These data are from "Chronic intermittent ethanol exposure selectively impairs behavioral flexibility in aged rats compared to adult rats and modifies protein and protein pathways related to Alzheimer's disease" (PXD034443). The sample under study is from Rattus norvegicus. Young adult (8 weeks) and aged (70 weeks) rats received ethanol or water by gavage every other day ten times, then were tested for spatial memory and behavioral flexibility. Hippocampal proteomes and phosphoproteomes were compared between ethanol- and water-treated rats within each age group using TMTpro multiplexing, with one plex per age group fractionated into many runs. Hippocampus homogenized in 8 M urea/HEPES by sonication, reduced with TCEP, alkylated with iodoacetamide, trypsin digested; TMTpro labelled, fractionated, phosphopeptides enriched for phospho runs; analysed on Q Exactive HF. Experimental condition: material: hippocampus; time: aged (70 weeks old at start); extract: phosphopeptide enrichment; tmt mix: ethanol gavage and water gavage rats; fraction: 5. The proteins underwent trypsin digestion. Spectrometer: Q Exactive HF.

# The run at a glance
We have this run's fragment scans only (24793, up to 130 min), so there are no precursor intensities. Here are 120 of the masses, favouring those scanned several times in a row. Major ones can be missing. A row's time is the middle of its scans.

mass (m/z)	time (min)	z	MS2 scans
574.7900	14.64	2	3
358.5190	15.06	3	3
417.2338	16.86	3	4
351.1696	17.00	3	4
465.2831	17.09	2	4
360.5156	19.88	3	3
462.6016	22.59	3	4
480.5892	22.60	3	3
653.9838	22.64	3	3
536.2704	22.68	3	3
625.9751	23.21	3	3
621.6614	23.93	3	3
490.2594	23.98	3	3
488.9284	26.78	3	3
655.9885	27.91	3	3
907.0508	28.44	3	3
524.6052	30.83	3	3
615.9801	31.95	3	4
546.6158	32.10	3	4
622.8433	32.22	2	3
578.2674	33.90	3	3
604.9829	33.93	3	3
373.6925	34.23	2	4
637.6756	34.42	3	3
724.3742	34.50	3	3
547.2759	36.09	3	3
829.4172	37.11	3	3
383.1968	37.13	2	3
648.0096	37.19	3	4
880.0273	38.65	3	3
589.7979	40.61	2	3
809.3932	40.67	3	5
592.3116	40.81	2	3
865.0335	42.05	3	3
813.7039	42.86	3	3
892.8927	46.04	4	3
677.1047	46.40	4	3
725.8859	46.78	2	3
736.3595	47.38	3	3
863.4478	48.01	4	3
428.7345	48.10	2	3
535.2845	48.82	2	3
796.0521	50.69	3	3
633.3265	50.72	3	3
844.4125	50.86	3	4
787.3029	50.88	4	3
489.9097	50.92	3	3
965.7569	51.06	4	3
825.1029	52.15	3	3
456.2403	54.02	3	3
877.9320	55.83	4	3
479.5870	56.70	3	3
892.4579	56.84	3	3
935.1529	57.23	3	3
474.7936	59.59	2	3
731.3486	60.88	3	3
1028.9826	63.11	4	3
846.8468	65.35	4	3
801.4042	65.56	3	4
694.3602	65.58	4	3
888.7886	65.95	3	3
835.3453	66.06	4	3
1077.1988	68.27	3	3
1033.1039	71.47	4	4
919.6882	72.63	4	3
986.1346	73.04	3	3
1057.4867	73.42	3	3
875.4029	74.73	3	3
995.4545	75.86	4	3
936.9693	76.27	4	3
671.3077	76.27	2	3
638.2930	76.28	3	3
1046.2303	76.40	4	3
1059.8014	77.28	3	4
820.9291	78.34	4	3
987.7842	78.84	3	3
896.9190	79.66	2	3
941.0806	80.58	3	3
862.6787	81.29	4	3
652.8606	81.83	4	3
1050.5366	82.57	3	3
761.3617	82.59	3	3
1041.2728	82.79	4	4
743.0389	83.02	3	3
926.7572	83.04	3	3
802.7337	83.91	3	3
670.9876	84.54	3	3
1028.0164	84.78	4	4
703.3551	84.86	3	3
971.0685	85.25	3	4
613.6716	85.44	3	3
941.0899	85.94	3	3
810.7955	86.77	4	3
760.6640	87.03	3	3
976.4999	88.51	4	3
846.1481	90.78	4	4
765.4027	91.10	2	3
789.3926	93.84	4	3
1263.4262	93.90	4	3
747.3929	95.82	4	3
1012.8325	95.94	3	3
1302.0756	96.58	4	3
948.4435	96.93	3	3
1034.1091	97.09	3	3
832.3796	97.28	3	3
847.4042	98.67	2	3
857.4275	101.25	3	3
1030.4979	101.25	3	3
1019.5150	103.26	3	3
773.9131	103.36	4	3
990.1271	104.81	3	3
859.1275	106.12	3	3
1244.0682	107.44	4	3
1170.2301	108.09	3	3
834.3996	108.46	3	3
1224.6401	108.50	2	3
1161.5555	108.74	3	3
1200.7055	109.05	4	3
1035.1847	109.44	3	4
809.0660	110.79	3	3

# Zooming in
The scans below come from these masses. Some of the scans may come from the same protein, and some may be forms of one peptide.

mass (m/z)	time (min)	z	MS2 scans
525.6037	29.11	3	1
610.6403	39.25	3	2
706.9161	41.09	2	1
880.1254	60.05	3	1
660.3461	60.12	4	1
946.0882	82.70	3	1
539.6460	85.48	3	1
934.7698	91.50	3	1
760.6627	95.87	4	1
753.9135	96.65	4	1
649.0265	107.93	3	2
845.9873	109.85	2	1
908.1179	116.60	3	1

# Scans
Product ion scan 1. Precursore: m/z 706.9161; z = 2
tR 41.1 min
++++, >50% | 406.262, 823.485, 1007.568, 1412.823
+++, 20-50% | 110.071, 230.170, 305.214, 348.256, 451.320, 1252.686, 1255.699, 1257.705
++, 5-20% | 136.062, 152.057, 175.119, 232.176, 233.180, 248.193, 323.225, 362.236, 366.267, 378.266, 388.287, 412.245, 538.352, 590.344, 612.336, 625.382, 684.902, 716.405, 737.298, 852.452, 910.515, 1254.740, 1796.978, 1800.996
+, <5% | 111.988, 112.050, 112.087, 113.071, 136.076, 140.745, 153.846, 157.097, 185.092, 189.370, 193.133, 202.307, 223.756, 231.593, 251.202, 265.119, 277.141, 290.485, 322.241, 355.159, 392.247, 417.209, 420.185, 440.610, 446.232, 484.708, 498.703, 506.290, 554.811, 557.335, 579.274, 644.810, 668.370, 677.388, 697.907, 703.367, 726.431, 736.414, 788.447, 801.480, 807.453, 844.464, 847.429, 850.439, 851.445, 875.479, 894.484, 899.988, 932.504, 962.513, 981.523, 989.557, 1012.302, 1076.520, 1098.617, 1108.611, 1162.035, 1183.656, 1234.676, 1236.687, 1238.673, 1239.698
Match: (+304.21)-TPSPTSSK(+304.21)
Match confidence: high, 99%
Runners-up: n/a
Peaks accounted for: 305.214 -> cleaved tag, 378.266 -> a1, 406.262 -> b1, 412.245 -> y5^2+, 451.320 -> y1, 538.352 -> y2, 590.344 -> b3, 625.382 -> y3, 697.907 -> precursor-H2O^2+, 726.431 -> y4, 788.447 -> b5, 823.485 -> y5, 875.479 -> b6, 910.515 -> y6, 962.513 -> b7, 989.557 -> y7-H2O, 1007.568 -> y7, 1412.823 -> precursor

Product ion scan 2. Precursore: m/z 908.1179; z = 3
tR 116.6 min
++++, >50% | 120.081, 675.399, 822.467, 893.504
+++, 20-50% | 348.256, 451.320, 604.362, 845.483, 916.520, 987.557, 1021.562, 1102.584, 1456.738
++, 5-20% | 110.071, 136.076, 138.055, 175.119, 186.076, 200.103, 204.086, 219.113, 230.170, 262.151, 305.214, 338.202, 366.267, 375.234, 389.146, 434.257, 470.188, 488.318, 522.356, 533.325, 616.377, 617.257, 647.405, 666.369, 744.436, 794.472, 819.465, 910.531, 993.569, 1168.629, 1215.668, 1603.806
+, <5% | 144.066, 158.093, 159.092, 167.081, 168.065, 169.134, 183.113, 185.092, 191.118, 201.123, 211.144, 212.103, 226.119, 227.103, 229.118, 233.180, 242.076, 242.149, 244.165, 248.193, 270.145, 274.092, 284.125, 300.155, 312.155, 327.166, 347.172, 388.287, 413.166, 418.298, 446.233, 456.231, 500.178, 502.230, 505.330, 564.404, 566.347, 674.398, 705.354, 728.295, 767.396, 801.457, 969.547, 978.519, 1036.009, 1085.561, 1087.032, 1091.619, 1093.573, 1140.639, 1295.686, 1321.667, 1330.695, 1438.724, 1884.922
Match: (+304.21)-EVAAFAQFGS(+79.97)DLDAATQQLLSR
Match confidence: high, 99%
Runners-up: n/a
Peaks accounted for: 120.081 -> F immonium, 158.093 -> y1-NH3, 175.119 -> y1, 183.113 -> internal LS-H2O, 191.118 -> internal AF-CO, 200.103 -> internal AQ, 201.123 -> internal LS, 219.113 -> internal AF, 229.118 -> internal DL, 242.149 -> internal QL, 262.151 -> y2, 300.155 -> internal LDA, 305.214 -> cleaved tag, 347.172 -> internal FAQ, 375.234 -> y3, 434.257 -> b1, 488.318 -> y4, 505.330 -> a2, 533.325 -> b2, 604.362 -> b3, 616.377 -> y5, 647.405 -> a4, 675.399 -> b4, 744.436 -> y6, 794.472 -> a5, 822.467 -> b5, 845.483 -> y7, 893.504 -> b6, 916.520 -> y8, 969.547 -> y9-H2O, 987.557 -> y9, 993.569 -> a7, 1021.562 -> b7, 1085.561 -> y10-NH3, 1102.584 -> y10, 1140.639 -> a8, 1168.629 -> b8, 1215.668 -> y11, 1330.695 -> y12, 1456.738 -> y14-H3PO4, 1603.806 -> y15-H3PO4

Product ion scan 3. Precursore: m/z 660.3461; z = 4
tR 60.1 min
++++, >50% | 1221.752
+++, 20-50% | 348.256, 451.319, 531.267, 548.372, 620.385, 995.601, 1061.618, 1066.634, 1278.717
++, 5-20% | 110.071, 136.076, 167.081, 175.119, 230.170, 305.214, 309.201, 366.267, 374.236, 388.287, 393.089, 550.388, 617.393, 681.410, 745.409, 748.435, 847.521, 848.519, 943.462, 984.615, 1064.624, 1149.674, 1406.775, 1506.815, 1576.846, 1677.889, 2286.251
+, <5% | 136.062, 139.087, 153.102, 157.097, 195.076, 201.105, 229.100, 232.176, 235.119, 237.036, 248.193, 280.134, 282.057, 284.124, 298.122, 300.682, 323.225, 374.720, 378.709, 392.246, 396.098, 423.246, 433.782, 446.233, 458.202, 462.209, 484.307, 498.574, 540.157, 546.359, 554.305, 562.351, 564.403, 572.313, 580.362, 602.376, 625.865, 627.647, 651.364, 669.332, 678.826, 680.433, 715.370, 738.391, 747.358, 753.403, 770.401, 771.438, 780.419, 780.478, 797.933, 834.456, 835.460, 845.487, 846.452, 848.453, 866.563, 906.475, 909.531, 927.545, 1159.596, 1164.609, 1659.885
Match: (+304.21)-EK(+304.21)EPGEQTSTPMS(+79.97)PK(+304.21)
Match confidence: high, 99%
Runners-up: n/a
Peaks accounted for: 284.124 -> internal EPG, 305.214 -> cleaved tag, 309.201 -> y3-H3PO4^2+, 374.720 -> y4-H3PO4^2+, 396.098 -> internal PMS(+79.97), 423.246 -> y5-H3PO4^2+, 433.782 -> b2^2+, 451.319 -> y1, 548.372 -> y2, 617.393 -> y3-H3PO4, 715.370 -> y3, 745.409 -> b8-H2O^2+, 748.435 -> y4-H3PO4, 797.933 -> b9^2+, 845.487 -> y5-H3PO4, 848.453 -> b10^2+, 866.563 -> b2, 943.462 -> y5, 995.601 -> b3, 1149.674 -> b5, 1278.717 -> b6, 1406.775 -> b7, 1576.846 -> b9-H2O, 1677.889 -> b10-H2O

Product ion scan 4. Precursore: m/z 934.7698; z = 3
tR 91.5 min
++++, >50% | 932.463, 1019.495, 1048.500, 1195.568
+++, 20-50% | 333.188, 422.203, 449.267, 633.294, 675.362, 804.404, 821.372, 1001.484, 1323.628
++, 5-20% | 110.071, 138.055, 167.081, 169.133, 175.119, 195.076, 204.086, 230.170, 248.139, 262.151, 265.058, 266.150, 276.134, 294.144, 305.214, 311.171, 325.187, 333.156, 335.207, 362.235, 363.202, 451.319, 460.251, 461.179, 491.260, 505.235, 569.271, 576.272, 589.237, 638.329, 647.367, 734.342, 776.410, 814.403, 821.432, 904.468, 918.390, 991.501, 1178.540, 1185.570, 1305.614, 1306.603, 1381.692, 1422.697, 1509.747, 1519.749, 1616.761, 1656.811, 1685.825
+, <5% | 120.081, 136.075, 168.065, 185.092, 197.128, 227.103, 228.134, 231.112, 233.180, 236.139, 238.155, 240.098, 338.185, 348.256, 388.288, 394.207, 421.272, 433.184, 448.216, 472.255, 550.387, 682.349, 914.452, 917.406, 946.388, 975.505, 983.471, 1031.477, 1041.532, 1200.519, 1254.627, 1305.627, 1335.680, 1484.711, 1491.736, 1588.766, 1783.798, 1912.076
Match: (+304.21)-GSPEEQSPS(+79.97)PVQFINSTGAGDASR
Match confidence: high, 99%
Runners-up: n/a
Peaks accounted for: 120.081 -> F immonium, 167.081 -> internal SP-H2O, 169.133 -> internal PV-CO, 175.119 -> y1, 185.092 -> internal SP, 197.128 -> internal PV, 227.103 -> internal PE, 228.134 -> internal VQ, 248.139 -> internal QF-CO, 262.151 -> y2, 265.058 -> internal PS(+79.97), 276.134 -> internal QF, 305.214 -> cleaved tag, 325.187 -> internal PVQ, 333.188 -> y3, 362.235 -> b1, 421.272 -> a2, 448.216 -> y4, 449.267 -> b2, 461.179 -> internal PS(+79.97)PV, 472.255 -> internal PVQF, 505.235 -> y5, 576.272 -> y6, 589.237 -> internal PS(+79.97)PVQ, 633.294 -> y7, 647.367 -> a4, 675.362 -> b4, 734.342 -> y8, 776.410 -> a5, 804.404 -> b5, 821.372 -> y9, 904.468 -> a6, 914.452 -> b6-H2O, 917.406 -> y10-H2O, 918.390 -> y10-NH3, 932.463 -> b6, 991.501 -> a7, 1001.484 -> b7-H2O, 1019.495 -> b7, 1031.477 -> y11-NH3, 1048.500 -> y11, 1178.540 -> y12-NH3, 1185.570 -> b9-H3PO4, 1195.568 -> y12, 1305.614 -> y13-H2O, 1306.603 -> y13-NH3, 1323.628 -> y13, 1381.692 -> b11-H3PO4, 1422.697 -> y14, 1509.747 -> b12-H3PO4, 1519.749 -> y15, 1588.766 -> y16-H3PO4, 1656.811 -> b13-H3PO4, 1685.825 -> y17-H3PO4, 1783.798 -> y17

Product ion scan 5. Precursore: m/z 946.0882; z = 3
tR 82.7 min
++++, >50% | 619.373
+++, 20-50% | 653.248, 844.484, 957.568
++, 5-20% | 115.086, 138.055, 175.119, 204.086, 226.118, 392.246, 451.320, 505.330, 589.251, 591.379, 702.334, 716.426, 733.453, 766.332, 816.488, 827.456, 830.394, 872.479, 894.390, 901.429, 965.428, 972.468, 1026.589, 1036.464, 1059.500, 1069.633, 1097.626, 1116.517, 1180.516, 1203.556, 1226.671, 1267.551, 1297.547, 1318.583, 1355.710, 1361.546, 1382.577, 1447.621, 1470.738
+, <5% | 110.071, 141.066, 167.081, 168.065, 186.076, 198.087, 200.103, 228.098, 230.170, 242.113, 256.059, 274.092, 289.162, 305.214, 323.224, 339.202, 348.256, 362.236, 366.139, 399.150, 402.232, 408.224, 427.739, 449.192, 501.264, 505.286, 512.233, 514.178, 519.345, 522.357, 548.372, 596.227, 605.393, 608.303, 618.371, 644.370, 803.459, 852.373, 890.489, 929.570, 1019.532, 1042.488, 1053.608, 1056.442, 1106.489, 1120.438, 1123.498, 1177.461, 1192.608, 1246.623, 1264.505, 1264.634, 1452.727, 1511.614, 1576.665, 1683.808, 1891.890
Match: (+304.21)-SLNPQIS(+79.97)AEEDSGSAAQLGM(+15.99)C(+57.02)NR with an M+1 precursor
Match confidence: high, 99%
Runners-up: n/a
Peaks accounted for: 175.119 -> y1, 200.103 -> internal AQ, 226.118 -> internal PQ, 289.162 -> y2, 305.214 -> cleaved tag, 339.202 -> internal PQI, 392.246 -> b1, 449.192 -> y3, 505.330 -> b2, 589.251 -> y5-CH4SO, 591.379 -> a3, 596.227 -> y4, 619.373 -> b3, 653.248 -> y5, 702.334 -> y6-CH4SO, 716.426 -> b4, 766.332 -> y6, 816.488 -> a5, 827.456 -> b5-NH3, 830.394 -> y7-CH4SO, 844.484 -> b5, 894.390 -> y7, 901.429 -> y8-CH4SO, 929.570 -> a6, 957.568 -> b6, 965.428 -> y8, 972.468 -> y9-CH4SO, 1026.589 -> b7-H3PO4, 1036.464 -> y9, 1059.500 -> y10-CH4SO, 1097.626 -> b8-H3PO4, 1116.517 -> y11-CH4SO, 1123.498 -> y10, 1180.516 -> y11, 1203.556 -> y12-CH4SO, 1226.671 -> b9-H3PO4, 1267.551 -> y12, 1318.583 -> y13-CH4SO, 1355.710 -> b10-H3PO4, 1382.577 -> y13, 1447.621 -> y14-CH4SO, 1470.738 -> b11-H3PO4, 1511.614 -> y14, 1576.665 -> y15-CH4SO

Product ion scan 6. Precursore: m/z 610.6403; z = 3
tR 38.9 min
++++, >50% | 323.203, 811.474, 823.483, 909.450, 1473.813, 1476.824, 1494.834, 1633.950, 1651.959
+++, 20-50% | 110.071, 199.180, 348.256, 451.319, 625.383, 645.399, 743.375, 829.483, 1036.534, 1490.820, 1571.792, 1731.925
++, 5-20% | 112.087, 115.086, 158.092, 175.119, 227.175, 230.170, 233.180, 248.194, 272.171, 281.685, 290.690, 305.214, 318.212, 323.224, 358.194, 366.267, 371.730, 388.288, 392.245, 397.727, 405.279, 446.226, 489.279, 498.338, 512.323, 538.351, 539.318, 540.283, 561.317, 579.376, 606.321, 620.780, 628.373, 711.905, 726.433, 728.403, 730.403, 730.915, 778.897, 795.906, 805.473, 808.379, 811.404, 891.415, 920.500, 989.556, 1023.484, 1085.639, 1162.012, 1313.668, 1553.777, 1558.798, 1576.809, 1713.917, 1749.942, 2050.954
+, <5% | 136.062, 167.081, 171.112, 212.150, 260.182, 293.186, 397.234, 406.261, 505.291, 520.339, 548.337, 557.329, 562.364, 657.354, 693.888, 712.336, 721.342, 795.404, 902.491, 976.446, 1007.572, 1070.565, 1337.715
Compared with scan 1, the neutral mass is about 417.08 Da heavier. Recurring here: scan 1's b1, y1, y2, y3, y4 and y5.
Match: (+304.21)-TRT(+79.97)PS(+79.97)PTSSK(+304.21)
Match confidence: high, 99%
Runners-up: n/a
Peaks accounted for: 112.087 -> R-NH3 immonium, 281.685 -> b2^2+, 305.214 -> cleaved tag, 323.203 -> b3-H3PO4^2+, 371.730 -> b4-H3PO4^2+, 406.261 -> b1, 451.319 -> y1, 520.339 -> y2-H2O, 538.351 -> y2, 562.364 -> b2, 625.383 -> y3, 645.399 -> b3-H3PO4, 726.433 -> y4, 743.375 -> b3, 805.473 -> y5-H2O, 823.483 -> y5, 909.450 -> b5-H3PO4, 989.556 -> y7-H3PO4

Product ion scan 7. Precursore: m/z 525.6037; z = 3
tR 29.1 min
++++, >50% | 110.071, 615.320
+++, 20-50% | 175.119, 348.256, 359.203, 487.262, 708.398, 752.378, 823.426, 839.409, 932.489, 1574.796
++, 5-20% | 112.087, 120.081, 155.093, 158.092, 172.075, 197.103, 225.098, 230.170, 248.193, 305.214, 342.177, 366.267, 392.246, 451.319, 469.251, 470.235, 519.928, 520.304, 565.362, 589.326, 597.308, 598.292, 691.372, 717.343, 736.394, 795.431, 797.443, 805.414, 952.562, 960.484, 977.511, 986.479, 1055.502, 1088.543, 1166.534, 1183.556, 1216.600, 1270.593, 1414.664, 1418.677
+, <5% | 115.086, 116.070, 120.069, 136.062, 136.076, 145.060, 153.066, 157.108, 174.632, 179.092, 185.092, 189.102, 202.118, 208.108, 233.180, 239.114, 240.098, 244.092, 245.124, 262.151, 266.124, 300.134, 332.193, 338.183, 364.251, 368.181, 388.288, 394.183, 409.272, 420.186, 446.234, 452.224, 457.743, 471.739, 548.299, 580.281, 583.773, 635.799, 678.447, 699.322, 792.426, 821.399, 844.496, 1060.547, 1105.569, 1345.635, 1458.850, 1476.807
Match: (+304.21)-SQS(-18.01)FSHQQPSR
Match confidence: fairly high, 90%
Runners-up: n/a
Peaks accounted for: 110.071 -> H immonium, 112.087 -> R-NH3 immonium, 120.081 -> F immonium, 157.108 -> y1-H2O, 158.092 -> y1-NH3, 175.119 -> y1, 185.092 -> internal PS, 197.103 -> internal SH-CO, 225.098 -> internal SH, 245.124 -> y2-NH3, 262.151 -> y2, 266.124 -> internal HQ, 305.214 -> cleaved tag, 342.177 -> y3-NH3, 359.203 -> y3, 364.251 -> a1, 368.181 -> y6-NH3^2+, 392.246 -> b1, 394.183 -> internal HQQ, 469.251 -> y4-H2O, 470.235 -> y4-NH3, 471.739 -> b6-H2O^2+, 487.262 -> y4, 519.928 -> precursor-NH3^3+, 520.304 -> b2, 583.773 -> y10-NH3^2+, 589.326 -> b3, 597.308 -> y5-H2O, 598.292 -> y5-NH3, 615.320 -> y5, 708.398 -> a4, 736.394 -> b4, 752.378 -> y6, 795.431 -> a5, 805.414 -> b5-H2O, 821.399 -> y7-H2O, 823.426 -> b5, 839.409 -> y7, 932.489 -> a6, 960.484 -> b6, 986.479 -> y8, 1055.502 -> y9, 1060.547 -> a7, 1088.543 -> b7, 1166.534 -> y10-NH3, 1183.556 -> y10, 1216.600 -> b8, 1574.796 -> precursor

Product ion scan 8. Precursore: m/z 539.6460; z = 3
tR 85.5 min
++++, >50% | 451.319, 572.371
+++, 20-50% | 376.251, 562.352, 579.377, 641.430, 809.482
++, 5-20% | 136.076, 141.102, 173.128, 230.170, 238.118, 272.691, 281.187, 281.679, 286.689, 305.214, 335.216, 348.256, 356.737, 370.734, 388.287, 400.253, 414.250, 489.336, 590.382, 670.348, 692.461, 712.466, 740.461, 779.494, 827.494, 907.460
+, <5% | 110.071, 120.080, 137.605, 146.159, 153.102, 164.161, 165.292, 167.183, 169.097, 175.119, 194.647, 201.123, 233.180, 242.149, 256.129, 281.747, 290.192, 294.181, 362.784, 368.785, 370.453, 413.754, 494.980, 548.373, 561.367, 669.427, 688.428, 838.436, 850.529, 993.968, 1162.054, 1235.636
Match: (+304.21)-ALT(+79.97)PASLQK(+304.21)
Match confidence: high, 99%
Runners-up: n/a
Peaks accounted for: 141.102 -> internal PA-CO, 169.097 -> internal PA, 173.128 -> internal SL-CO, 201.123 -> internal SL, 238.118 -> internal PAS-H2O, 242.149 -> internal LQ, 256.129 -> internal PAS, 281.679 -> y2-NH3^2+, 290.192 -> y2^2+, 305.214 -> cleaved tag, 348.256 -> a1, 376.251 -> b1, 451.319 -> y1, 489.336 -> b2, 561.367 -> y2-H2O, 562.352 -> y2-NH3, 572.371 -> b3-H3PO4, 579.377 -> y2, 669.427 -> b4-H3PO4, 670.348 -> b3, 692.461 -> y3, 740.461 -> b5-H3PO4, 779.494 -> y4, 827.494 -> b6-H3PO4, 838.436 -> b5, 850.529 -> y5, 907.460 -> b6-H2O

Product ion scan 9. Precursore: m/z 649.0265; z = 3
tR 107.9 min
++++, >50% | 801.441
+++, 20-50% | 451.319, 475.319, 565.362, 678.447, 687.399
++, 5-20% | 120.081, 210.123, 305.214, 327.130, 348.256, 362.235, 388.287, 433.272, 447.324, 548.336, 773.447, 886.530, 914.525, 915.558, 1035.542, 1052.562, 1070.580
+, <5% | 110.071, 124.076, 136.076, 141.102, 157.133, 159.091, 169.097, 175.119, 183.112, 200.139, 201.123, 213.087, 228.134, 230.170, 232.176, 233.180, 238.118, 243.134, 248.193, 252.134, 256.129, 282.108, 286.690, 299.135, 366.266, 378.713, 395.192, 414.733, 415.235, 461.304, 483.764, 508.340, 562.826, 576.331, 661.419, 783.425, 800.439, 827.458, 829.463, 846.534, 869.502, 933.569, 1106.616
Match: (+304.21)-GLPDNISS(+79.97)VLNK(+304.21)
Match confidence: low, 60%
Runners-up: (+304.21)-GLPDNIS(+79.97)SVLNK(+304.21) (low, 40%)
The peaks do not settle the modification site.
Peaks accounted for (best match): 183.112 -> internal IS-H2O, 200.139 -> internal NI-CO, 201.123 -> internal IS, 213.087 -> internal PD, 228.134 -> internal NI, 305.214 -> cleaved tag, 327.130 -> internal PDN, 362.235 -> b1, 447.324 -> a2, 451.319 -> y1, 475.319 -> b2, 548.336 -> y2-NH3, 565.362 -> y2, 661.419 -> y3-NH3, 678.447 -> y3, 687.399 -> b4, 773.447 -> a5, 783.425 -> b5-H2O, 801.441 -> b5, 846.534 -> y5-H3PO4, 886.530 -> a6, 914.525 -> b6, 933.569 -> y6-H3PO4, 1070.580 -> b8-H3PO4

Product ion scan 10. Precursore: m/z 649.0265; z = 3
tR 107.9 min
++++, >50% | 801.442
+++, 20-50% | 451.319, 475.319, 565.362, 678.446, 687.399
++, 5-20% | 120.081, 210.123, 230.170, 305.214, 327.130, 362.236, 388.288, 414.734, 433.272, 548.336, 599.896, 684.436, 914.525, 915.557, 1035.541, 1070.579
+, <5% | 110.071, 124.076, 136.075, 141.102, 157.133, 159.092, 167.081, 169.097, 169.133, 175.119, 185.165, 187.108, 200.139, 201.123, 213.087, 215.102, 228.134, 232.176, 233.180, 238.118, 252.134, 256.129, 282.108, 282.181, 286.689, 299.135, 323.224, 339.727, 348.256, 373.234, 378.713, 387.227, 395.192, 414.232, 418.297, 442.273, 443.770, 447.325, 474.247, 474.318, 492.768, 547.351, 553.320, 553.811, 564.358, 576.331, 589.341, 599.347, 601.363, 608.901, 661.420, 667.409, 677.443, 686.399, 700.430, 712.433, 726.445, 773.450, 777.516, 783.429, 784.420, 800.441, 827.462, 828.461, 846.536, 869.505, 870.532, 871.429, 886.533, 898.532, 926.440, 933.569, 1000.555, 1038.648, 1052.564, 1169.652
Match: (+304.21)-GLPDNISS(+79.97)VLNK(+304.21)
Match confidence: low, 50%
Runners-up: (+304.21)-GLPDNIS(+79.97)SVLNK(+304.21) (low, 45%)
The peaks do not settle the modification site.
Peaks accounted for (best match): 200.139 -> internal NI-CO, 201.123 -> internal IS, 213.087 -> internal PD, 228.134 -> internal NI, 305.214 -> cleaved tag, 327.130 -> internal PDN, 339.727 -> y3^2+, 362.236 -> b1, 447.325 -> a2, 451.319 -> y1, 475.319 -> b2, 547.351 -> y2-H2O, 548.336 -> y2-NH3, 565.362 -> y2, 661.420 -> y3-NH3, 678.446 -> y3, 687.399 -> b4, 773.450 -> a5, 777.516 -> y4, 783.429 -> b5-H2O, 784.420 -> b5-NH3, 801.442 -> b5, 846.536 -> y5-H3PO4, 886.533 -> a6, 914.525 -> b6, 933.569 -> y6-H3PO4, 1070.579 -> b8-H3PO4, 1169.652 -> b9-H3PO4

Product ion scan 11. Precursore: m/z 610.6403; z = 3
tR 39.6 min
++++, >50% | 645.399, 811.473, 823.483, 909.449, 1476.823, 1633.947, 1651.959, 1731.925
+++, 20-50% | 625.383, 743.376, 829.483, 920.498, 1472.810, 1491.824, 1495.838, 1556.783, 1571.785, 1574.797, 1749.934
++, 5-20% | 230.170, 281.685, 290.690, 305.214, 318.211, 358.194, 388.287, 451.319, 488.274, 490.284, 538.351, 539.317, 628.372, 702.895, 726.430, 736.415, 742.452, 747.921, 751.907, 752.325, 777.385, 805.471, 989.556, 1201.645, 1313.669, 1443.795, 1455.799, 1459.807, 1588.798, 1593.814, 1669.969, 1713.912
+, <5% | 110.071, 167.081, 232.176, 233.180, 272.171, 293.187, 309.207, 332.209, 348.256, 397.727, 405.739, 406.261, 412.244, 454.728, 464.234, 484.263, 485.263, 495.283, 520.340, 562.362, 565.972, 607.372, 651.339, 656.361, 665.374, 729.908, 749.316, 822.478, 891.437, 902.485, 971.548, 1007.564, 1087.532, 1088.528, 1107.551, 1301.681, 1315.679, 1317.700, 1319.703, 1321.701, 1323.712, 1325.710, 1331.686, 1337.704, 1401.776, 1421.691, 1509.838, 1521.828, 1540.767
The same precursor as scan 6. Recurring here: that scan's b2, b2^2+, b3, y1, y2, y3, y4 and y5.
Match: (+304.21)-TRT(+79.97)PS(+79.97)PTSSK(+304.21)
Match confidence: high, 99%
Runners-up: n/a
Peaks accounted for: 281.685 -> b2^2+, 305.214 -> cleaved tag, 406.261 -> b1, 412.244 -> y5^2+, 451.319 -> y1, 495.283 -> y7-H3PO4^2+, 520.340 -> y2-H2O, 538.351 -> y2, 562.362 -> b2, 607.372 -> y3-H2O, 625.383 -> y3, 645.399 -> b3-H3PO4, 726.430 -> y4, 742.452 -> b4-H3PO4, 743.376 -> b3, 805.471 -> y5-H2O, 823.483 -> y5, 909.449 -> b5-H3PO4, 989.556 -> y7-H3PO4, 1087.532 -> y7, 1107.551 -> b7-H3PO4

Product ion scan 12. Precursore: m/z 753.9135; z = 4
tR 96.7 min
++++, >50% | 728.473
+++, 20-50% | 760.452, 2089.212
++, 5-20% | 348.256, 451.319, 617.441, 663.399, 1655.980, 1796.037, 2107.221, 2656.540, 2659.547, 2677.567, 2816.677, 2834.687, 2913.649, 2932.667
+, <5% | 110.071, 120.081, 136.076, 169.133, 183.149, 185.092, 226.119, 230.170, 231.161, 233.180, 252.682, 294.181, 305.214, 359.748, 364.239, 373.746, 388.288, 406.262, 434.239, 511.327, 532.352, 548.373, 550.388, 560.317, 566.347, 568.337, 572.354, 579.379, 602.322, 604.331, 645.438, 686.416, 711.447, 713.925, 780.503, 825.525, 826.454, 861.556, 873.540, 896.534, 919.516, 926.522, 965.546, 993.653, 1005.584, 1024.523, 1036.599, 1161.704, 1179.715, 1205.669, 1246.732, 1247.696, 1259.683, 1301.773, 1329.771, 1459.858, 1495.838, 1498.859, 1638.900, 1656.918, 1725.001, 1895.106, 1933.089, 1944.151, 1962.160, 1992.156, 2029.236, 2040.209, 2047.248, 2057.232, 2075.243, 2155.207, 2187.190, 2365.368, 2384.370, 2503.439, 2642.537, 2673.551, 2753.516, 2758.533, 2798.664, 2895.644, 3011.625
Match: (+304.21)-RAIT(+79.97)PPVAS(+79.97)PVGRPLYLPPDK(+304.21)
Match confidence: high, 99%
Runners-up: n/a
Peaks accounted for: 136.076 -> Y immonium, 231.161 -> b1^2+, 294.181 -> internal PPV, 305.214 -> cleaved tag, 451.319 -> y1, 511.327 -> b7-H3PO4^2+, 532.352 -> b2, 560.317 -> b7^2+, 566.347 -> y2, 617.441 -> a3, 645.438 -> b3, 663.399 -> y3, 728.473 -> b4-H3PO4, 760.452 -> y4, 825.525 -> b5-H3PO4, 826.454 -> b4, 873.540 -> y5, 1036.599 -> y6, 1246.732 -> y8, 1259.683 -> b9-H3PO4, 1459.858 -> y10, 1655.980 -> y12, 1725.001 -> y13-H3PO4, 1796.037 -> y14-H3PO4, 1895.106 -> y15-H3PO4, 1992.156 -> y16-H3PO4, 2089.212 -> y17-H3PO4, 2155.207 -> b17-H3PO4, 2187.190 -> y17

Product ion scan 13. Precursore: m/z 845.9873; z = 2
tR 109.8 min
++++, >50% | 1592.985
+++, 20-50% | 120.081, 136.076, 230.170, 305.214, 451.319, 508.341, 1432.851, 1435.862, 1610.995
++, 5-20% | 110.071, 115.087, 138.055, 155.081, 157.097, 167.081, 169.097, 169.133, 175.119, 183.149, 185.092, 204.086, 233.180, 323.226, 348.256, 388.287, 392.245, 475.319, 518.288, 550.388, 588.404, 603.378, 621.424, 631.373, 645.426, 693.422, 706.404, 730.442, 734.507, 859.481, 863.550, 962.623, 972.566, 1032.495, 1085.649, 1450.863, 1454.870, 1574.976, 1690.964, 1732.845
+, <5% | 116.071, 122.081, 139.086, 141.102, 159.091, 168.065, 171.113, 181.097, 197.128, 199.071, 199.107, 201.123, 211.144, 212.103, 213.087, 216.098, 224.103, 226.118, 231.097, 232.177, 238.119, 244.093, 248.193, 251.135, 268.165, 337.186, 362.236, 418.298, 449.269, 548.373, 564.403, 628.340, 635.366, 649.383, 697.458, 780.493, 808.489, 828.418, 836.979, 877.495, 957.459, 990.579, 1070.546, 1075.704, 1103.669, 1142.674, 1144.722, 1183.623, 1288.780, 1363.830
Match: (+304.21)-SGS(+79.97)IVELLGK(+304.21)
Match confidence: high, 99%
Runners-up: n/a
Peaks accounted for: 305.214 -> cleaved tag, 392.245 -> b1, 449.269 -> b2, 451.319 -> y1, 508.341 -> y2, 518.288 -> b3-H3PO4, 621.424 -> y3, 631.373 -> b4-H3PO4, 730.442 -> b5-H3PO4, 734.507 -> y4, 828.418 -> b5, 836.979 -> precursor-H2O^2+, 859.481 -> b6-H3PO4, 863.550 -> y5, 957.459 -> b6, 962.623 -> y6, 972.566 -> b7-H3PO4, 1070.546 -> b7, 1075.704 -> y7, 1085.649 -> b8-H3PO4, 1142.674 -> b9-H3PO4, 1144.722 -> y8-H3PO4, 1183.623 -> b8, 1690.964 -> precursor

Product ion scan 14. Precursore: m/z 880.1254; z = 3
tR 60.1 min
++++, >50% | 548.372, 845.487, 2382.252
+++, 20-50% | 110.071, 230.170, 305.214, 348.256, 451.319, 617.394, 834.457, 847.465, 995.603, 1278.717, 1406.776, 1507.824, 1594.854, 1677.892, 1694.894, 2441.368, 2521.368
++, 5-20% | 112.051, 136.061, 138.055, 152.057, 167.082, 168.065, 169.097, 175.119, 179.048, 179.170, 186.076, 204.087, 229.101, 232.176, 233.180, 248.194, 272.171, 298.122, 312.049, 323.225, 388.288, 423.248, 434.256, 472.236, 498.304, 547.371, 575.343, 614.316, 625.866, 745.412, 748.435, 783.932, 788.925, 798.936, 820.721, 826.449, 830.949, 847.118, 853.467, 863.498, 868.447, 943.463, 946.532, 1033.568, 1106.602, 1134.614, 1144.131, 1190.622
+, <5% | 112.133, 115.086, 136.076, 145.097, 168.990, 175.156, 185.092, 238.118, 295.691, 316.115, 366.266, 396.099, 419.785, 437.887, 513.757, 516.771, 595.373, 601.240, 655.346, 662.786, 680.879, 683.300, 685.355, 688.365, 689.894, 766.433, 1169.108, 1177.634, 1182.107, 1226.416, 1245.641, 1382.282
The same neutral mass as scan 3, at another charge and at about the same time. Recurring here: that scan's b3, b6, b7, y1, y2 and y5.
Match: (+304.21)-EK(+304.21)EPGEQTSTPMS(+79.97)PK(+304.21)
Match confidence: high, 99%
Runners-up: n/a
Peaks accounted for: 229.101 -> internal PM, 305.214 -> cleaved tag, 396.099 -> internal PMS(+79.97), 423.248 -> y5-H3PO4^2+, 434.256 -> b1, 451.319 -> y1, 472.236 -> y5^2+, 498.304 -> b3^2+, 513.757 -> y6-H2O^2+, 548.372 -> y2, 575.343 -> b5^2+, 617.394 -> y3-H3PO4, 745.412 -> b8-H2O^2+, 748.435 -> y4-H3PO4, 788.925 -> b9-H2O^2+, 845.487 -> y5-H3PO4, 847.465 -> precursor-H3PO4^3+, 943.463 -> y5, 946.532 -> y6-H3PO4, 995.603 -> b3, 1033.568 -> y7-H3PO4, 1134.614 -> y8-H3PO4, 1278.717 -> b6, 1406.776 -> b7, 1507.824 -> b8, 1594.854 -> b9, 1677.892 -> b10-H2O

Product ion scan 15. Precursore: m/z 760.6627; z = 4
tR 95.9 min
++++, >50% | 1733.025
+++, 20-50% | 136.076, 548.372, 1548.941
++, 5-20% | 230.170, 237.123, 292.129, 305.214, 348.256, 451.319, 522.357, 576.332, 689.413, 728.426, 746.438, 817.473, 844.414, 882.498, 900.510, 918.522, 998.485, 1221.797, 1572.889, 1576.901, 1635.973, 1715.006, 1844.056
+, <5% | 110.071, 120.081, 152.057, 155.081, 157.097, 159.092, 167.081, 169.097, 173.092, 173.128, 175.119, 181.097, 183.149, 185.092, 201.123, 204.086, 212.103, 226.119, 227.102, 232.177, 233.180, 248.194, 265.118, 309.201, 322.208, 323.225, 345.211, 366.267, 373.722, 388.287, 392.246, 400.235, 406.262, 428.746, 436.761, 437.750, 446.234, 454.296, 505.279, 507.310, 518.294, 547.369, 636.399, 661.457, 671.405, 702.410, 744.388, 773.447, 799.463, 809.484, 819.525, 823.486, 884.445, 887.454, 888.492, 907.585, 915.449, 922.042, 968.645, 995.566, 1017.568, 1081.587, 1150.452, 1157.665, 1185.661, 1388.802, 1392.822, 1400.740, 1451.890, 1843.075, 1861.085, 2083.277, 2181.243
Match: (+304.21)-TTS(+79.97)LGATYQPSPTEPRPPLIPK(+304.21)
Match confidence: fairly high, 95%
Runners-up: n/a
Peaks accounted for: 136.076 -> Y immonium, 155.081 -> internal AT-H2O, 157.097 -> internal PS-CO, 167.081 -> internal PS-H2O, 173.092 -> internal AT, 185.092 -> internal PS, 226.119 -> internal QP, 227.102 -> internal EP, 237.123 -> internal TY-CO, 265.118 -> internal TY, 292.129 -> internal YQ, 305.214 -> cleaved tag, 406.262 -> b1, 451.319 -> y1, 507.310 -> b2, 548.372 -> y2, 576.332 -> b3-H3PO4, 661.457 -> y3, 689.413 -> b4-H3PO4, 746.438 -> b5-H3PO4, 809.484 -> y12-H2O^2+, 817.473 -> b6-H3PO4, 844.414 -> b5, 887.454 -> a6, 915.449 -> b6, 918.522 -> b7-H3PO4, 922.042 -> y14-H2O^2+, 968.645 -> y6, 998.485 -> b7-H2O, 1081.587 -> b8-H3PO4, 1221.797 -> y8, 1451.890 -> y10, 1548.941 -> y11, 1635.973 -> y12, 1715.006 -> y13-H2O, 1733.025 -> y13, 1843.075 -> y14-H2O, 1844.056 -> y14-NH3, 1861.085 -> y14

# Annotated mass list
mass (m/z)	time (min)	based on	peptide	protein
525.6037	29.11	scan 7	(+304.21)-SQS(-18.01)FSHQQPSR	Trappc14
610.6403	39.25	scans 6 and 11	(+304.21)-TRT(+79.97)PS(+79.97)PTSSK(+304.21)	Cap2
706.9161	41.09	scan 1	(+304.21)-TPSPTSSK(+304.21)	Cap2
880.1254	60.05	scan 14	(+304.21)-EK(+304.21)EPGEQTSTPMS(+79.97)PK(+304.21)	Htt
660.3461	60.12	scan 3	(+304.21)-EK(+304.21)EPGEQTSTPMS(+79.97)PK(+304.21)	Htt
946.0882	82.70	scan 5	(+304.21)-SLNPQIS(+79.97)AEEDSGSAAQLGM(+15.99)C(+57.02)NR with an M+1 precursor	Htt
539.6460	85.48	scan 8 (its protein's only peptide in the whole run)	(+304.21)-ALT(+79.97)PASLQK(+304.21)	Anapc5 (rests on one peptide)
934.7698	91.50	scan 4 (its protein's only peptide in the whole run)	(+304.21)-GSPEEQSPS(+79.97)PVQFINSTGAGDASR	Cep41 (rests on one peptide)
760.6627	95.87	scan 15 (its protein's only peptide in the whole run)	(+304.21)-TTS(+79.97)LGATYQPSPTEPRPPLIPK(+304.21)	Tbc1d16 (rests on one peptide)
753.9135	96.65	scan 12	(+304.21)-RAIT(+79.97)PPVAS(+79.97)PVGRPLYLPPDK(+304.21)	Trappc14
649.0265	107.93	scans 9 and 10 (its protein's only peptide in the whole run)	(+304.21)-GLPDNISS(+79.97)VLNK(+304.21) (site uncertain)	Ugp2 (rests on one peptide)
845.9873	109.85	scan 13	(+304.21)-SGS(+79.97)IVELLGK(+304.21)	a variant or close relative of Htt
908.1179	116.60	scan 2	(+304.21)-EVAAFAQFGS(+79.97)DLDAATQQLLSR	Atp5f1a

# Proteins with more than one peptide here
- Scans 1, 6 and 11: 2 peptides of Adenylyl cyclase-associated protein 2 (Cap2, P52481). These scans cover residues 305-314 of its 477 residues.
- Scans 3, 5, 13 and 14: 3 peptides of Huntingtin (Htt, P51111) or of its close relatives.
- Scans 7 and 12: 2 peptides of Trafficking protein particle complex subunit 14 (Trappc14, A0A0G2KAX2). These scans cover residues 515-525 and 538-558 of its 580 residues.